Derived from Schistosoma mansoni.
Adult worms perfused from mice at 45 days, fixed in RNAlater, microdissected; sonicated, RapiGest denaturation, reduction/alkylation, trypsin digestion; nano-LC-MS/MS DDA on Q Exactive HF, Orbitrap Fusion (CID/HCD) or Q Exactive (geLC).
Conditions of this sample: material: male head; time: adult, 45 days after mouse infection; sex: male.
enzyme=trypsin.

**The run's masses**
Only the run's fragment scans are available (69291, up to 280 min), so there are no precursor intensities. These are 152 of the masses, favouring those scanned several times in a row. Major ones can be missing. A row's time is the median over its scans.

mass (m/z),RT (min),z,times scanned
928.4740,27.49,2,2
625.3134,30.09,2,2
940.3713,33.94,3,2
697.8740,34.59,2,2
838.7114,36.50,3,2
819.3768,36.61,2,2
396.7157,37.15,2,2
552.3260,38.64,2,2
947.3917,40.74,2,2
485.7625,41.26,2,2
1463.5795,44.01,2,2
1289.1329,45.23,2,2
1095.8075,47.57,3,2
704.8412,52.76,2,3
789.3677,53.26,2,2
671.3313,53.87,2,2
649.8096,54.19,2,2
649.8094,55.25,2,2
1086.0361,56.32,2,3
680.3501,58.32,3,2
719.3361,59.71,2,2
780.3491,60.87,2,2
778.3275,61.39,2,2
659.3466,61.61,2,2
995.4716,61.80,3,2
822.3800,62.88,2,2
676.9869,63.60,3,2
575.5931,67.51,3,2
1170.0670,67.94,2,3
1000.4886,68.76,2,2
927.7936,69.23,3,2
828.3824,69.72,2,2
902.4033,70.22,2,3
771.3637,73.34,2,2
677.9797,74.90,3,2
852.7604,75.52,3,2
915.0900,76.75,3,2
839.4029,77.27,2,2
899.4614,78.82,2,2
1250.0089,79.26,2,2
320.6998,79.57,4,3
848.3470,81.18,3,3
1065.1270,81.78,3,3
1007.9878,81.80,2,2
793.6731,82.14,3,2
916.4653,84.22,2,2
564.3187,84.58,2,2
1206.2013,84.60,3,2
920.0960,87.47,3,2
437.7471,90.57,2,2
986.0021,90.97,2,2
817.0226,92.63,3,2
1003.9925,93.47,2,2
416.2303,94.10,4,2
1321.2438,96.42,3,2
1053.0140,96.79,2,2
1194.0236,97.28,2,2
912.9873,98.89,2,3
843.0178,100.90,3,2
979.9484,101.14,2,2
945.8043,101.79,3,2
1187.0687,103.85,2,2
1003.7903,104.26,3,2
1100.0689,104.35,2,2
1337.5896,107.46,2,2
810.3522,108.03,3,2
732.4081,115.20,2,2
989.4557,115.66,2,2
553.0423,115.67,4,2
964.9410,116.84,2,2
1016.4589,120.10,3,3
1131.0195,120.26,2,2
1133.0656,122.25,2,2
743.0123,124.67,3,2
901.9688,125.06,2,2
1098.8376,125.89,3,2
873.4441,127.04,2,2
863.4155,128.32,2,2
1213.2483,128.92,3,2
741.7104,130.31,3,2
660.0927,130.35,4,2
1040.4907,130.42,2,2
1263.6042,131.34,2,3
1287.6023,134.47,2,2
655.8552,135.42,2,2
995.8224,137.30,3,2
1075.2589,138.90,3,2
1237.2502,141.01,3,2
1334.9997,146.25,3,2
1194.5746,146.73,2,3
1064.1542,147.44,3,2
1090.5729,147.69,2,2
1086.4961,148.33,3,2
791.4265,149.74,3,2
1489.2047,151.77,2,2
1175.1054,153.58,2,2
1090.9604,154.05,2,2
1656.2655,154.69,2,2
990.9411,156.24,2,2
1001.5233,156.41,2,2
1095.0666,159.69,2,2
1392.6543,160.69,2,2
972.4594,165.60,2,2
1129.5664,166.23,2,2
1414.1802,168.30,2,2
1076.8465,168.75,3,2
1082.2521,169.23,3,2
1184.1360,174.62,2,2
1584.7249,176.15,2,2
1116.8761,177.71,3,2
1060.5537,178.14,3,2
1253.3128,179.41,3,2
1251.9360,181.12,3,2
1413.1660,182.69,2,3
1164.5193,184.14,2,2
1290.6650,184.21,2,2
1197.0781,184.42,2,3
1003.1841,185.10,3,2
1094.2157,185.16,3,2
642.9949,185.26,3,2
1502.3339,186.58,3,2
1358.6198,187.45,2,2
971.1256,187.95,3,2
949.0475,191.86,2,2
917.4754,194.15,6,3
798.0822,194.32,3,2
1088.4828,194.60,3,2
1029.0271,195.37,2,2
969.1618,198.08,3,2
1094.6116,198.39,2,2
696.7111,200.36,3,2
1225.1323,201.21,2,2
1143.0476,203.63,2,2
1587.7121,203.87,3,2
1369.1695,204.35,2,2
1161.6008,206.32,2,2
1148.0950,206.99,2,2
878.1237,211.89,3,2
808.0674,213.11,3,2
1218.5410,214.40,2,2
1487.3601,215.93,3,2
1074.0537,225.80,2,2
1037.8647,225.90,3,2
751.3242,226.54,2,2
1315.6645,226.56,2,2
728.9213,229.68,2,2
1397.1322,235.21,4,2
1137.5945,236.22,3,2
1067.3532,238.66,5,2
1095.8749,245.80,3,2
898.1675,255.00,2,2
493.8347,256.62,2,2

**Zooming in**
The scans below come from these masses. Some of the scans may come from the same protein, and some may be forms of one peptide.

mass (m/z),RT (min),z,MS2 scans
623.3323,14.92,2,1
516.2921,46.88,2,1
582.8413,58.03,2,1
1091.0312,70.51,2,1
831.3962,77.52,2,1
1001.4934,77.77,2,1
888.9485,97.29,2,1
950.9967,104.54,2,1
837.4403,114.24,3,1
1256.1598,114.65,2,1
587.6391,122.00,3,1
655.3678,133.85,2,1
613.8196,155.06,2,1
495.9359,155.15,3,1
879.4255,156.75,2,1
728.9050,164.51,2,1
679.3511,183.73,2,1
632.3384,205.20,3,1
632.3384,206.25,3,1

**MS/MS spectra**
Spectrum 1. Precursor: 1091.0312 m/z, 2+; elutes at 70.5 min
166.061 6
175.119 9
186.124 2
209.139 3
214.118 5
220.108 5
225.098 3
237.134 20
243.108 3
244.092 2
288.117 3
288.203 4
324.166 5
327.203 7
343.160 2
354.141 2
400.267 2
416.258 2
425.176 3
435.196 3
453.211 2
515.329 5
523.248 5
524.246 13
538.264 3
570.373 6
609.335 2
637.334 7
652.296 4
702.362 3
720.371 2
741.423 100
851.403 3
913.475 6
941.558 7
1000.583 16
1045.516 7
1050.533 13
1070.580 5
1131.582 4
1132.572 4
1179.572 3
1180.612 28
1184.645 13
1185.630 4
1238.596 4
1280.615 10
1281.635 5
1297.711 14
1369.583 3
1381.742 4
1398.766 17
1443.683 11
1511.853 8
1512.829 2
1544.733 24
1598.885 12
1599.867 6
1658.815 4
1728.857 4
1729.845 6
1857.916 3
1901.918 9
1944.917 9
Proposed peptides:
- VHSEAITYTEHGDPEQVLR (0.99)
From: Enoyl-[acyl-carrier-protein] reductase, mitochondrial (G4VEY4)
Peak identities:
175.119: y1
288.203: y2
515.329: y4
741.423: y6
913.475: y8
1050.533: y9
1179.572: y10
1280.615: y11
1443.683: y12
1544.733: y13
1728.857: y15
1944.917: y17
237.134: b2
324.166: b3
453.211: b4
524.246: b5
637.334: b6
435.196: b4-H2O
720.371: b7-H2O
209.139: a2
609.335: a6
225.098: internal-HS
288.117: internal-SEA
354.141: internal-HSE
425.176: internal-HSEA

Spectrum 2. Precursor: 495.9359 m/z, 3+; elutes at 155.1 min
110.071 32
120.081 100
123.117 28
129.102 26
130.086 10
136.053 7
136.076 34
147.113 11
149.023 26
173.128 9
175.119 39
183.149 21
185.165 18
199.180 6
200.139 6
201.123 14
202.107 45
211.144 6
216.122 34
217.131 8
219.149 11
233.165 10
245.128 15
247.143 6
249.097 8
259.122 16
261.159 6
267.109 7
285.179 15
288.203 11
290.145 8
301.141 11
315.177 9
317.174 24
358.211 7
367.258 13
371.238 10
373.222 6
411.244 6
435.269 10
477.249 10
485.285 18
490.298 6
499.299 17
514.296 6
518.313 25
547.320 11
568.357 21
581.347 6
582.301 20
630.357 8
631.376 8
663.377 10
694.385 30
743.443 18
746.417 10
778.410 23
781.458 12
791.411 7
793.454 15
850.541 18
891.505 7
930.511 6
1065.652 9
Proposed peptides:
- KYVVWDIFM(+15.99)LR (0.99)
From: Cytochrome c oxidase subunit 3 (cox3, Q9B8X4)
Peak identities:
175.119: y1
288.203: y2
582.301: y4
490.298: b4
791.411: b6
371.238: y3-CH4SO
746.417: y6-CH4SO
373.222: b3-H2O
120.081: Imm-F
136.076: Imm-Y
Apparently also in the isolation window: DKPFLLPIEHVFTITGR (4+, m/z 496.53): y5 547.320, y6 694.385, y7 793.454, y8 930.511

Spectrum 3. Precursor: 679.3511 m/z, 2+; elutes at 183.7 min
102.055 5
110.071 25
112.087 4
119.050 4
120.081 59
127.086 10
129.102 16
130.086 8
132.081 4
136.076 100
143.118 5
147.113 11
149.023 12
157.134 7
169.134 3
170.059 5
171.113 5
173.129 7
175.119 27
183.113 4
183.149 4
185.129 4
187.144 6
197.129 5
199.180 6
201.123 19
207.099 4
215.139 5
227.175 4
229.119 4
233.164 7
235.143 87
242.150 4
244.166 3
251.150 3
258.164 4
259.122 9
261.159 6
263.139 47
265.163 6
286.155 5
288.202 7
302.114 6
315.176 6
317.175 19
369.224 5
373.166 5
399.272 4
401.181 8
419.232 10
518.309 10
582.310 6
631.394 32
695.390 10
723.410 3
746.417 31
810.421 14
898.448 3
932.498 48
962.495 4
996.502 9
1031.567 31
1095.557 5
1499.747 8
Compared with scan 2, this peptide measures about 128.10 Da lighter. The peaks in common include scan 2's y1, y2 and y4.
Proposed peptides:
- YVVWDIFM(+15.99)LR (0.99)
From: Cytochrome c oxidase subunit 3 (cox3, Q9B8X4)
Peak identities:
175.119: y1
288.202: y2
582.310: y4
695.390: y5
810.421: y6
996.502: y7
1095.557: y8
263.139: b2
518.309: y4-CH4SO
631.394: y5-CH4SO
746.417: y6-CH4SO
932.498: y7-CH4SO
1031.567: y8-CH4SO
235.143: a2
201.123: internal-DI-CO
229.119: internal-DI
233.164: internal-IF-CO
261.159: internal-IF
286.155: internal-VW
302.114: internal-WD
401.181: internal-VWD
112.087: Imm-R-NH3
120.081: Imm-F
136.076: Imm-Y

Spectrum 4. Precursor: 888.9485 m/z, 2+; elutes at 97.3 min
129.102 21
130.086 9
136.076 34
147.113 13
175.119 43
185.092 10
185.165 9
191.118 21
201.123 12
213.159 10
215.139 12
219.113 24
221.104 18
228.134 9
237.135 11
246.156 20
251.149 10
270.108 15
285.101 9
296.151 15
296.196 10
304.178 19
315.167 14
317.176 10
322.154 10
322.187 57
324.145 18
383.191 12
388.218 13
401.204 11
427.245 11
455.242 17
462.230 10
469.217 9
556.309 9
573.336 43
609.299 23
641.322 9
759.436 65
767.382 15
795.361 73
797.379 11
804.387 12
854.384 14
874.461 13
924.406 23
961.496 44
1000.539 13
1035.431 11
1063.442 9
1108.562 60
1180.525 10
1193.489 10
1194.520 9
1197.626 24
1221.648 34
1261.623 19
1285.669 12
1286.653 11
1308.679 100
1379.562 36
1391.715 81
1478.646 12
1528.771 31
Proposed peptides:
- ALHM(+15.99)SLFSDSVPTSIR (0.99)
From: Enoyl-[acyl-carrier-protein] reductase, mitochondrial (G4VEY4)
Peak identities:
175.119: y1
573.336: y5
759.436: y7
874.461: y8
961.496: y9
1108.562: y10
1221.648: y11
1308.679: y12
322.187: b3
556.309: y5-NH3
1391.715: y13-CH4SO
1528.771: y14-CH4SO
304.178: b3-H2O

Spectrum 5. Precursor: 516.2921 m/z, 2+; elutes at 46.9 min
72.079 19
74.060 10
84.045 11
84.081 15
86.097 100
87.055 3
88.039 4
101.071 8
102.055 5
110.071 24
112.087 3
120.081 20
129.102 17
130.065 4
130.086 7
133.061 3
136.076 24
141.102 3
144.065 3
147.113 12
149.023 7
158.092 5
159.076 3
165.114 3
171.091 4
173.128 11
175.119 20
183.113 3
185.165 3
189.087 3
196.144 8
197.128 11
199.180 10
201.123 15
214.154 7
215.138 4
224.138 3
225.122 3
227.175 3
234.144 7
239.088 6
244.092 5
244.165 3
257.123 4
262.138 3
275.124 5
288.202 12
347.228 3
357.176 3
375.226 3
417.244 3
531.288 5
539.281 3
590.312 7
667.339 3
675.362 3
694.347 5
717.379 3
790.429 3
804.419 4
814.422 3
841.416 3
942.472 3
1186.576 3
Proposed peptides:
- QLTVDQLSK (0.99)
From: Enoyl-[acyl-carrier-protein] reductase, mitochondrial (G4VEY4)
Peak identities:
147.113: y1
234.144: y2
347.228: y3
590.312: y5
790.429: y7
129.102: y1-H2O
130.086: y1-NH3
224.138: b2-H2O
225.122: b2-NH3
539.281: b5-H2O
667.339: b6-H2O
101.071: a1
214.154: a2
357.176: internal-DQL
72.079: Imm-V
74.060: Imm-T
84.045: Imm-Q-NH3
84.081: Imm-K-NH3
86.097: Imm-L/I
88.039: Imm-D

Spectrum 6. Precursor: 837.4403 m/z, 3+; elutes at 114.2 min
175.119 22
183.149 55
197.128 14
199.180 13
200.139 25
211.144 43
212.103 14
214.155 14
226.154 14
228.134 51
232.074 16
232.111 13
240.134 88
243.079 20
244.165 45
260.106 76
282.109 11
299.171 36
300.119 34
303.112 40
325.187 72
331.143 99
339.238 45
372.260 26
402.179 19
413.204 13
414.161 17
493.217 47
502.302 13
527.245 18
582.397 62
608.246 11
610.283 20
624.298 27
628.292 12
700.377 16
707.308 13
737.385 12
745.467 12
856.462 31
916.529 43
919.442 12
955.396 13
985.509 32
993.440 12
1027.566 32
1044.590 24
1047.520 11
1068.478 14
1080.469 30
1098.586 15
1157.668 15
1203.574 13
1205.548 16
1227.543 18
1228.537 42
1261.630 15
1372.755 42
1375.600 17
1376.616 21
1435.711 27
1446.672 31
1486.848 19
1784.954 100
Proposed peptides:
- VC(+57.02)AAPINPSDINTIQGNYPIKPK (0.99)
From: Enoyl-[acyl-carrier-protein] reductase, mitochondrial (G4VEY4)
Peak identities:
244.165: y2
372.260: y3
582.397: y5
745.467: y6
916.529: y8
1044.590: y9
1157.668: y10
1372.755: y12
1784.954: y16
260.106: b2
331.143: b3
402.179: b4
226.154: y2-H2O
1027.566: y9-NH3
232.111: a2
240.134: internal-AAP
282.109: internal-PSD-H2O
299.171: internal-IQG
300.119: internal-PSD
303.112: internal-C(+57.02)AA
325.187: internal-PIN
339.238: internal-PIK
413.204: internal-PSDI
414.161: internal-NPSD
502.302: internal-YPIK
527.245: internal-PSDIN
624.298: internal-PINPSD
628.292: internal-PSDINT

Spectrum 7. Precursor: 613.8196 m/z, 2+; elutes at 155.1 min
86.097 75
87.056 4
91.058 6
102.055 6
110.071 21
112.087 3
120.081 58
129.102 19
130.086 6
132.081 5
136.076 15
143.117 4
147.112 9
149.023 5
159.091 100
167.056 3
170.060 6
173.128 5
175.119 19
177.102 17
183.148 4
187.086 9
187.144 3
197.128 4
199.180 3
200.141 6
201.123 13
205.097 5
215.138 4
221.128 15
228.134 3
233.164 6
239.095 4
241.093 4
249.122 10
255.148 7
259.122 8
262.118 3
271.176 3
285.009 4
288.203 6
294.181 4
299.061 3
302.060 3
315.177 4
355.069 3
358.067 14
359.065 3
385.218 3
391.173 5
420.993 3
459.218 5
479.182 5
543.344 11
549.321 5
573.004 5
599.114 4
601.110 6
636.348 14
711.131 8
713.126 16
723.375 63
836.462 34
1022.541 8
Proposed peptides:
- GFWLSSFNLR (0.99)
From: Enoyl-[acyl-carrier-protein] reductase, mitochondrial (G4VEY4)
Peak identities:
175.119: y1
288.203: y2
636.348: y5
723.375: y6
836.462: y7
1022.541: y8
205.097: b2
391.173: b3
271.176: y2-NH3
385.218: y3-NH3
187.086: b2-H2O
177.102: a2
173.128: internal-LS-CO
200.141: internal-NL-CO
201.123: internal-LS
228.134: internal-NL
262.118: internal-FN
86.097: Imm-L/I
87.056: Imm-N
112.087: Imm-R-NH3
120.081: Imm-F
159.091: Imm-W

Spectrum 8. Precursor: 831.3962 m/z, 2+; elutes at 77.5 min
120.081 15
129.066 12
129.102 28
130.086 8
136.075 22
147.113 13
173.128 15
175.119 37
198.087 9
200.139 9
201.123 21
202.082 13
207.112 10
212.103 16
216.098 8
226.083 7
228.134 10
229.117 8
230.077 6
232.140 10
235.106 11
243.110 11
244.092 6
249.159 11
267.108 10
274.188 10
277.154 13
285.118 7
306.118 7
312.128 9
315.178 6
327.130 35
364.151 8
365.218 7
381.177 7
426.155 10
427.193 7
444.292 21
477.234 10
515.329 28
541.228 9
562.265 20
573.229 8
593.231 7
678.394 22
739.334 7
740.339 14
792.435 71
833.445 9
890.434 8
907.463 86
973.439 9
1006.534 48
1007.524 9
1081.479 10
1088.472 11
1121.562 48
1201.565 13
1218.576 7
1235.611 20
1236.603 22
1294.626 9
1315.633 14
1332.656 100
Proposed peptides:
- AGSNPNDVDNYAGIVR (0.99)
From: Putative suppressor of potassium transport defect 3 (Skd3 protein) (A0A3Q0KPA4)
Peak identities:
175.119: y1
274.188: y2
444.292: y4
515.329: y5
678.394: y6
792.435: y7
907.463: y8
1006.534: y9
1121.562: y10
1235.611: y11
1332.656: y12
129.066: b2
216.098: b3
427.193: b5
890.434: y8-NH3
1218.576: y11-NH3
1315.633: y12-NH3
198.087: b3-H2O
312.128: b4-H2O
202.082: internal-SN
207.112: internal-YA-CO
212.103: internal-NP
230.077: internal-ND
235.106: internal-YA
327.130: internal-PND
541.228: internal-PNDVD
136.075: Imm-Y

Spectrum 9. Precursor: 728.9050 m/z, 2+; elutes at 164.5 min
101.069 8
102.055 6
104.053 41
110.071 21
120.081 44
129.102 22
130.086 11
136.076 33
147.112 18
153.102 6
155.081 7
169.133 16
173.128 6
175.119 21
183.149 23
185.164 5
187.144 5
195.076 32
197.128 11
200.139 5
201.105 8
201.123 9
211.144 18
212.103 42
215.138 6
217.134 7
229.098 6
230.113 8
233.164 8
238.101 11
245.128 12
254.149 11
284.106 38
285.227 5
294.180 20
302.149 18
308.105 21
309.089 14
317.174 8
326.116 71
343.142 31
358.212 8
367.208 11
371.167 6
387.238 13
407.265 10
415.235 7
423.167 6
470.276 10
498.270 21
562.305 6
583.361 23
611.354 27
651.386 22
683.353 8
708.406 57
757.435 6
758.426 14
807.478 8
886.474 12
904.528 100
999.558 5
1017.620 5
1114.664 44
Proposed peptides:
- NPMPLPVGPFIFK (0.99)
From: Enoyl-[acyl-carrier-protein] reductase, mitochondrial (G4VEY4)
Peak identities:
147.112: y1
294.180: y2
407.265: y3
651.386: y5
708.406: y6
807.478: y7
904.528: y8
1017.620: y9
1114.664: y10
212.103: b2
343.142: b3
129.102: y1-H2O
130.086: y1-NH3
195.076: b2-NH3
326.116: b3-NH3
423.167: b4-NH3
155.081: internal-GP
169.133: internal-PV-CO
183.149: internal-PL-CO
197.128: internal-PV
201.105: internal-PM-CO
211.144: internal-PL
217.134: internal-PF-CO
229.098: internal-PM
245.128: internal-PF
254.149: internal-PVG
302.149: internal-GPF
358.212: internal-PFI
415.235: internal-GPFI
498.270: internal-PVGPF
611.354: internal-PVGPFI
104.053: Imm-M
120.081: Imm-F

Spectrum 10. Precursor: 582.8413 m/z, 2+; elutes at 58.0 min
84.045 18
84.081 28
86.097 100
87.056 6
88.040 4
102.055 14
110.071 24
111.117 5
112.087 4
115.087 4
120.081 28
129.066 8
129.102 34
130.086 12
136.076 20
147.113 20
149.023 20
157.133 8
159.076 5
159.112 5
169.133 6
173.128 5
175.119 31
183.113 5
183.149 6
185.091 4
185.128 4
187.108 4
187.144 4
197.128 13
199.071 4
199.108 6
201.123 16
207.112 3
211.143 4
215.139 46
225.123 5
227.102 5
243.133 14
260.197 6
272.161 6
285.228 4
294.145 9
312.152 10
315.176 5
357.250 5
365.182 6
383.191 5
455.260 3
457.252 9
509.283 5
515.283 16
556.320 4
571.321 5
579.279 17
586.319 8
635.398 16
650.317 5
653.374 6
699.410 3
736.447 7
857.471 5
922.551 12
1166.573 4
Proposed peptides:
- IESVTPLLHR (0.90)
From: Transmembrane protein 222 (A0A3Q0KG57)
Peak identities:
175.119: y1
635.398: y5
736.447: y6
922.551: y8
243.133: b2
225.123: b2-H2O
312.152: b3-H2O
215.139: a2
84.045: Imm-E-H2O
86.097: Imm-L/I
102.055: Imm-E
110.071: Imm-H
112.087: Imm-R-NH3

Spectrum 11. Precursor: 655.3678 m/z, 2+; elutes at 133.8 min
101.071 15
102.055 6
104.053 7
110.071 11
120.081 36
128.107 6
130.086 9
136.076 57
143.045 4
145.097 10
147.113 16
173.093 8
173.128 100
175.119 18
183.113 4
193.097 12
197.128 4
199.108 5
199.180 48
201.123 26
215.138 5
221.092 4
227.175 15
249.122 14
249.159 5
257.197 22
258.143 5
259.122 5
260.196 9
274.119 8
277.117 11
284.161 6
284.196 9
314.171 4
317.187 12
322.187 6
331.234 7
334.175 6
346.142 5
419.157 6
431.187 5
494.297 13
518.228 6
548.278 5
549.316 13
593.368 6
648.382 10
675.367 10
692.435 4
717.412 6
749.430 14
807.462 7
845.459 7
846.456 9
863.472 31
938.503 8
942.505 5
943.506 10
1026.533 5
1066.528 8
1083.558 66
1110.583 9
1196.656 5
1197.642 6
Proposed peptides:
- ILGYNTVNLFR (0.99)
From: Enoyl-[acyl-carrier-protein] reductase, mitochondrial (G4VEY4)
Peak identities:
175.119: y1
322.187: y2
549.316: y4
648.382: y5
749.430: y6
863.472: y7
1026.533: y8
1083.558: y9
227.175: b2
284.196: b3
845.459: y7-H2O
1066.528: y9-NH3
199.180: a2
193.097: internal-GY-CO
221.092: internal-GY
334.175: internal-LGY
120.081: Imm-F
136.076: Imm-Y
Apparently also in the isolation window: TVTAMDVVYALK (2+, m/z 655.85): y1 147.113, b2 201.123, y2 260.196, y3 331.234, y4 494.297, y5 593.368, y6 692.435, y7 807.462, y8 938.503, y10 1110.583

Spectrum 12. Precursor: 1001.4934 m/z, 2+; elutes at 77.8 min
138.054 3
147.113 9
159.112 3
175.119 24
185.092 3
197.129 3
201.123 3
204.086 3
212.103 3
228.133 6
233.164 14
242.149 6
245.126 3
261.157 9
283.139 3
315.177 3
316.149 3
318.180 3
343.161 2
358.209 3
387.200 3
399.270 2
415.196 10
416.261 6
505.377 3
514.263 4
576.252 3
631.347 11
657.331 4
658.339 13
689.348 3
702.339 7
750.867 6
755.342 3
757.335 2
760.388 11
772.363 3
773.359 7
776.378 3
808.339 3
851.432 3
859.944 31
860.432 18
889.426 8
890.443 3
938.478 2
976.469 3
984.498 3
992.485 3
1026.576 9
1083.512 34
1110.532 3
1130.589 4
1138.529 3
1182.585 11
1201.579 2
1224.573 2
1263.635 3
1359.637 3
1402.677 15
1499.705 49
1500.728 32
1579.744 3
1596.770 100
Proposed peptides:
- FIGSPPGYVGHEEGGQLTR selected as M+1 (0.99)
From: Putative suppressor of potassium transport defect 3 (Skd3 protein) (A0A3Q0KPA4)
Peak identities:
175.119: y1
631.347: y6
760.388: y7
889.426: y8
1083.512: y10
1182.585: y11
1402.677: y13
1499.705: y14
1596.770: y15
261.157: b2
318.180: b3
1579.744: y15-NH3
387.200: b4-H2O
233.164: a2
992.485: parent-NH3++
185.092: internal-SP
242.149: internal-QL
415.196: internal-PPGY
514.263: internal-PPGYV

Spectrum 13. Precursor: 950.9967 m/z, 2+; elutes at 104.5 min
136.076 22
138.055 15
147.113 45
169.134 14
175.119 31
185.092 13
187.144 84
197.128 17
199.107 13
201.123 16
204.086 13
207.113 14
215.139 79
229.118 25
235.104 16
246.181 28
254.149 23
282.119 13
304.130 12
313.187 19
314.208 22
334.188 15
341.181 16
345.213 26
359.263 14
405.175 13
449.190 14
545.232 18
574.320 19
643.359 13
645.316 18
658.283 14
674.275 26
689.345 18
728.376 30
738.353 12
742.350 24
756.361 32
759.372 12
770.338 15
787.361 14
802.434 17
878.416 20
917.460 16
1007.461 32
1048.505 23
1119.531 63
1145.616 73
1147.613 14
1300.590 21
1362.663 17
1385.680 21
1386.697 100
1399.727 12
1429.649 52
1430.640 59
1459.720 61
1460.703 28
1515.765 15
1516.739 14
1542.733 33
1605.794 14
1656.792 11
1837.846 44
Proposed peptides:
- FSSTPVHPFANDEILVK (0.90)
From: Enoyl-[acyl-carrier-protein] reductase, mitochondrial (G4VEY4)
Peak identities:
147.113: y1
246.181: y2
359.263: y3
1145.616: y10
235.104: b2
756.361: b7
1300.590: b12
1429.649: b13
1542.733: b14
304.130: b3-H2O
405.175: b4-H2O
738.353: b7-H2O
207.113: a2
334.188: internal-PVH
545.232: internal-PFAND
674.275: internal-PFANDE
1430.640: b13 13C
Apparently also in the isolation window: TIVEPSGVAMDIDQTPTK (2+, m/z 951.48): b2 215.139, b3 314.208, y3 345.213, y5 574.320, y6 689.345, y8 917.460, y10 1119.531

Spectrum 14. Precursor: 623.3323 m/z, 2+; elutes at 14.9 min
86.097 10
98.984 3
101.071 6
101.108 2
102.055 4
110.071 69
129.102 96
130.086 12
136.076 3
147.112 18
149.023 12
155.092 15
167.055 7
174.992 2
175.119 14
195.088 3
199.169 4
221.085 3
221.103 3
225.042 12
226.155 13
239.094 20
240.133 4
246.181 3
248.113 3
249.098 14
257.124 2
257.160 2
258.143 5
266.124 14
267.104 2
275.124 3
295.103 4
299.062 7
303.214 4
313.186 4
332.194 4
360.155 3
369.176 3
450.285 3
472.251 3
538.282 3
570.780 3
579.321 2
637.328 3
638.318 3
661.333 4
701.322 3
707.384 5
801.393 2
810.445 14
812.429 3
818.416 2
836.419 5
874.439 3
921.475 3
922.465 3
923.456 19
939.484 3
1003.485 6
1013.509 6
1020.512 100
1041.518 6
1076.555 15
Proposed peptides: unassigned

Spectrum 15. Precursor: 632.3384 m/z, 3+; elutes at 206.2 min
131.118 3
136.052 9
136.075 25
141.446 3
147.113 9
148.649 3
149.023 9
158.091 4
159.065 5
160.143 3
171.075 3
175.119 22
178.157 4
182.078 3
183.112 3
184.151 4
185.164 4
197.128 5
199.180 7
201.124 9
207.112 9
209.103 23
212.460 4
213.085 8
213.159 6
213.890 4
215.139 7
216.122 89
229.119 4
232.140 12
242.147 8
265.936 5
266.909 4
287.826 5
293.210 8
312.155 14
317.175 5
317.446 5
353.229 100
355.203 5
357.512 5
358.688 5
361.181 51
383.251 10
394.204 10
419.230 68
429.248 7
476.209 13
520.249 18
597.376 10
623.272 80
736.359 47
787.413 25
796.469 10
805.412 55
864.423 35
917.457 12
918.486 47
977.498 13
Proposed peptides:
- AHPDVLTALLQLFDEGR (0.99)
From: Putative suppressor of potassium transport defect 3 (Skd3 protein) (A0A3Q0KPA4)
Peak identities:
175.119: y1
232.140: y2
361.181: y3
476.209: y4
623.272: y5
736.359: y6
864.423: y7
977.498: y8
209.103: b2
520.249: b5
317.175: b6++
805.412: b8
158.091: y1-NH3
358.688: b7-H2O++
787.413: b8-H2O
394.204: b8-H2O++
185.164: internal-VL-CO
197.128: internal-LT-H2O
213.085: internal-PD
213.159: internal-VL
215.139: internal-LT
242.147: internal-LQ
312.155: internal-PDV

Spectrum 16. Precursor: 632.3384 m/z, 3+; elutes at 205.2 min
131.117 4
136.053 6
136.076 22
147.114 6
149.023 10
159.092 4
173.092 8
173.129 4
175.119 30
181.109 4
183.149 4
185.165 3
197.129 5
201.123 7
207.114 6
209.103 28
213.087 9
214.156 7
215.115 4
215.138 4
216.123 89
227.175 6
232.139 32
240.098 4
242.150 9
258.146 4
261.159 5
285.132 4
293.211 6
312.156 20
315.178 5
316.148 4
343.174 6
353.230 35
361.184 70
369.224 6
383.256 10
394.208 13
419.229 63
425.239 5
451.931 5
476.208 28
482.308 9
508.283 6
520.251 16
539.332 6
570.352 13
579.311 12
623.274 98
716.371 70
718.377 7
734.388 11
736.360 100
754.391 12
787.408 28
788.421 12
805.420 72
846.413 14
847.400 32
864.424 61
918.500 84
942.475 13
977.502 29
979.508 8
Same precursor as scan 15. Shared peaks include scan 15's y1, y2, y3, y4, y5, y6, y7 and y8.
Proposed peptides:
- AHPDVLTALLQLFDEGR (0.99)
From: Putative suppressor of potassium transport defect 3 (Skd3 protein) (A0A3Q0KPA4)
Peak identities:
175.119: y1
232.139: y2
361.184: y3
476.208: y4
623.274: y5
736.360: y6
864.424: y7
977.502: y8
209.103: b2
520.251: b5
734.388: b7
805.420: b8
918.500: b9
215.115: y2-NH3
343.174: y3-H2O
846.413: y7-H2O
847.400: y7-NH3
716.371: b7-H2O
787.408: b8-H2O
394.208: b8-H2O++
181.109: a2
173.092: internal-TA
197.129: internal-LT-H2O
213.087: internal-PD
214.156: internal-LQ-CO
215.138: internal-LT
227.175: internal-LL
242.150: internal-LQ
261.159: internal-LF
312.156: internal-PDV
425.239: internal-PDVL

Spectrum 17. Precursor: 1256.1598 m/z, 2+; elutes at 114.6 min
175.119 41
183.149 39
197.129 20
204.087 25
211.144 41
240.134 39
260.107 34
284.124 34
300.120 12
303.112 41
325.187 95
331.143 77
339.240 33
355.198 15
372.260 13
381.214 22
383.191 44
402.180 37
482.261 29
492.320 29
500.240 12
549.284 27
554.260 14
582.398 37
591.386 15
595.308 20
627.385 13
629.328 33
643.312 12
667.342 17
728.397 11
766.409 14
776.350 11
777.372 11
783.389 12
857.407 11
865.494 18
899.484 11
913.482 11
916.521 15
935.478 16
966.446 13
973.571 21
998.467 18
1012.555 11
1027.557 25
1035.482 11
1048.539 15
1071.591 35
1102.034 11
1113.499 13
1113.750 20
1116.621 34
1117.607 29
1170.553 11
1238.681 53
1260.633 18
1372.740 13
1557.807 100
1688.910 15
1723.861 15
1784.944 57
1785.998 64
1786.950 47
Proposed peptides:
- VC(+57.02)AAPINPSDINTIQGNYPIKPK selected as M+1 (0.90)
From: Enoyl-[acyl-carrier-protein] reductase, mitochondrial (G4VEY4)
Peak identities:
372.260: y3
582.398: y5
916.521: y8
1372.740: y12
1784.944: y16
260.107: b2
331.143: b3
402.180: b4
899.484: y8-NH3
1027.557: y9-NH3
1117.607: y21-NH3++
240.134: internal-AAP
300.120: internal-PSD
303.112: internal-C(+57.02)AA
325.187: internal-PIN
339.240: internal-PIK

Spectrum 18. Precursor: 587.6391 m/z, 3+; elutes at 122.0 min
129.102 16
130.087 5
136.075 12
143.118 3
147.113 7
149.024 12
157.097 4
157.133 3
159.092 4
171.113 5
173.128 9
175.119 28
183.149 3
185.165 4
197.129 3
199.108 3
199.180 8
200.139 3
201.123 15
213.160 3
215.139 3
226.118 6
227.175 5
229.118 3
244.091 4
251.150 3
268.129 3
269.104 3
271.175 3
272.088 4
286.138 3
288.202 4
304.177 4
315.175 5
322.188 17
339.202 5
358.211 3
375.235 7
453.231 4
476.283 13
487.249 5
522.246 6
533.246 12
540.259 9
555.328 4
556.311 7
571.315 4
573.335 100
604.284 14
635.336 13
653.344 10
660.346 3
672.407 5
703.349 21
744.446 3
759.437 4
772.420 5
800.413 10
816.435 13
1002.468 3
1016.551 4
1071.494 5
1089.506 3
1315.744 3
Compared with scan 4, the neutral mass is about 15.99 Da lighter. Shared peaks include scan 4's b3, y1, y5 and y7.
Proposed peptides:
- ALHMSLFSDSVPTSIR (0.99)
From: Enoyl-[acyl-carrier-protein] reductase, mitochondrial (G4VEY4)
Peak identities:
175.119: y1
288.202: y2
375.235: y3
476.283: y4
573.335: y5
672.407: y6
759.437: y7
322.188: b3
453.231: b4
540.259: b5
653.344: b6
800.413: b7
1002.468: b9
1089.506: b10
271.175: y2-NH3
358.211: y3-NH3
555.328: y5-H2O
556.311: y5-NH3
304.177: b3-H2O
522.246: b5-H2O
635.336: b6-H2O
1071.494: b10-H2O
157.133: a2
772.420: a7
171.113: internal-PT-CO
173.128: internal-SL-CO
197.129: internal-VP
199.108: internal-PT
201.123: internal-SL
251.150: internal-LH
268.129: internal-PTS-H2O
269.104: internal-HM
286.138: internal-PTS

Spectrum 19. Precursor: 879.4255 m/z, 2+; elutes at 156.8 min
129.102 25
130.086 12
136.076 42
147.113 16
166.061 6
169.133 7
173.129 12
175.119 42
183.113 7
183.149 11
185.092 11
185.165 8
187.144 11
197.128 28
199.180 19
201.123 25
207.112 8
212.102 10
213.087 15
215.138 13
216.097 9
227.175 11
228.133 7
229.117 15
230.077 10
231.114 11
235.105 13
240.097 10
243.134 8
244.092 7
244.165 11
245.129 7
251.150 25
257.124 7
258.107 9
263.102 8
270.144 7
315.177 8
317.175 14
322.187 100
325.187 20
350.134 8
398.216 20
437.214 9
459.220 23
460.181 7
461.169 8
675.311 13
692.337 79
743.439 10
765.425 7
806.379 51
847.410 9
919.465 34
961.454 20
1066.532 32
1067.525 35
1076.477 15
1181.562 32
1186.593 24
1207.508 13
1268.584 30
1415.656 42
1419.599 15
Proposed peptides:
- LTQFSDFLNPSADFR (0.99)
From: Putative suppressor of potassium transport defect 3 (Skd3 protein) (A0A3Q0KPA4)
Peak identities:
175.119: y1
322.187: y2
437.214: y3
806.379: y7
919.465: y8
1181.562: y10
1268.584: y11
1415.656: y12
215.138: b2
1066.532: b9
197.128: b2-H2O
325.187: b3-H2O
187.144: a2
185.092: internal-PS
207.112: internal-FS-CO
212.102: internal-NP
228.133: internal-LN
235.105: internal-FS
263.102: internal-DF
350.134: internal-FSD

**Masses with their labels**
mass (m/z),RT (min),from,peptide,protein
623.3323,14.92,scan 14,unknown,-
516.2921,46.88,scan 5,QLTVDQLSK,"Enoyl-[acyl-carrier-protein] reductase, mitochondrial (G4VEY4)"
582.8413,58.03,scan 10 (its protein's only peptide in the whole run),IESVTPLLHR,Transmembrane protein 222 (A0A3Q0KG57) (rests on one peptide)
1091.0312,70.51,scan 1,VHSEAITYTEHGDPEQVLR,"Enoyl-[acyl-carrier-protein] reductase, mitochondrial (G4VEY4)"
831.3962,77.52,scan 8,AGSNPNDVDNYAGIVR,Putative suppressor of potassium transport defect 3 (Skd3 protein) (A0A3Q0KPA4)
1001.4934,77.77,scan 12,FIGSPPGYVGHEEGGQLTR selected as M+1,Putative suppressor of potassium transport defect 3 (Skd3 protein) (A0A3Q0KPA4)
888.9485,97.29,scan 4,ALHM(+15.99)SLFSDSVPTSIR,"Enoyl-[acyl-carrier-protein] reductase, mitochondrial (G4VEY4)"
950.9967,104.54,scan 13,FSSTPVHPFANDEILVK,"Enoyl-[acyl-carrier-protein] reductase, mitochondrial (G4VEY4)"
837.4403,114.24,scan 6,VC(+57.02)AAPINPSDINTIQGNYPIKPK,"Enoyl-[acyl-carrier-protein] reductase, mitochondrial (G4VEY4)"
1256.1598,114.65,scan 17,VC(+57.02)AAPINPSDINTIQGNYPIKPK selected as M+1,"Enoyl-[acyl-carrier-protein] reductase, mitochondrial (G4VEY4)"
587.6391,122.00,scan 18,ALHMSLFSDSVPTSIR,"Enoyl-[acyl-carrier-protein] reductase, mitochondrial (G4VEY4)"
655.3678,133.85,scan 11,ILGYNTVNLFR,"Enoyl-[acyl-carrier-protein] reductase, mitochondrial (G4VEY4)"
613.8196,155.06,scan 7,GFWLSSFNLR,"Enoyl-[acyl-carrier-protein] reductase, mitochondrial (G4VEY4)"
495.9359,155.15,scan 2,KYVVWDIFM(+15.99)LR,cox3
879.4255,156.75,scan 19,LTQFSDFLNPSADFR,Putative suppressor of potassium transport defect 3 (Skd3 protein) (A0A3Q0KPA4)
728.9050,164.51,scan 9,NPMPLPVGPFIFK,"Enoyl-[acyl-carrier-protein] reductase, mitochondrial (G4VEY4)"
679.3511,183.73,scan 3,YVVWDIFM(+15.99)LR,cox3
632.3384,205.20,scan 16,AHPDVLTALLQLFDEGR,Putative suppressor of potassium transport defect 3 (Skd3 protein) (A0A3Q0KPA4)
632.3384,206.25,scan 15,AHPDVLTALLQLFDEGR,Putative suppressor of potassium transport defect 3 (Skd3 protein) (A0A3Q0KPA4)

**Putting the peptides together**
- Scans 1, 4, 5, 6, 7, 9, 11, 13, 17 and 18: 8 peptides of Enoyl-[acyl-carrier-protein] reductase, mitochondrial (G4VEY4). These scans cover residues 20-78, 185-195, 268-280, 286-295, 302-310 and 333-348 of its 356 residues.
- Scans 2 and 3: 2 peptides of Cytochrome c oxidase subunit 3 (cox3, Q9B8X4). These scans cover residues 40-50 of its 217 residues.
- Scans 8, 12, 15, 16 and 19: 4 peptides of Putative suppressor of potassium transport defect 3 (Skd3 protein) (A0A3Q0KPA4). These scans cover residues 124-139, 156-170, 328-346 and 364-380 of its 598 residues.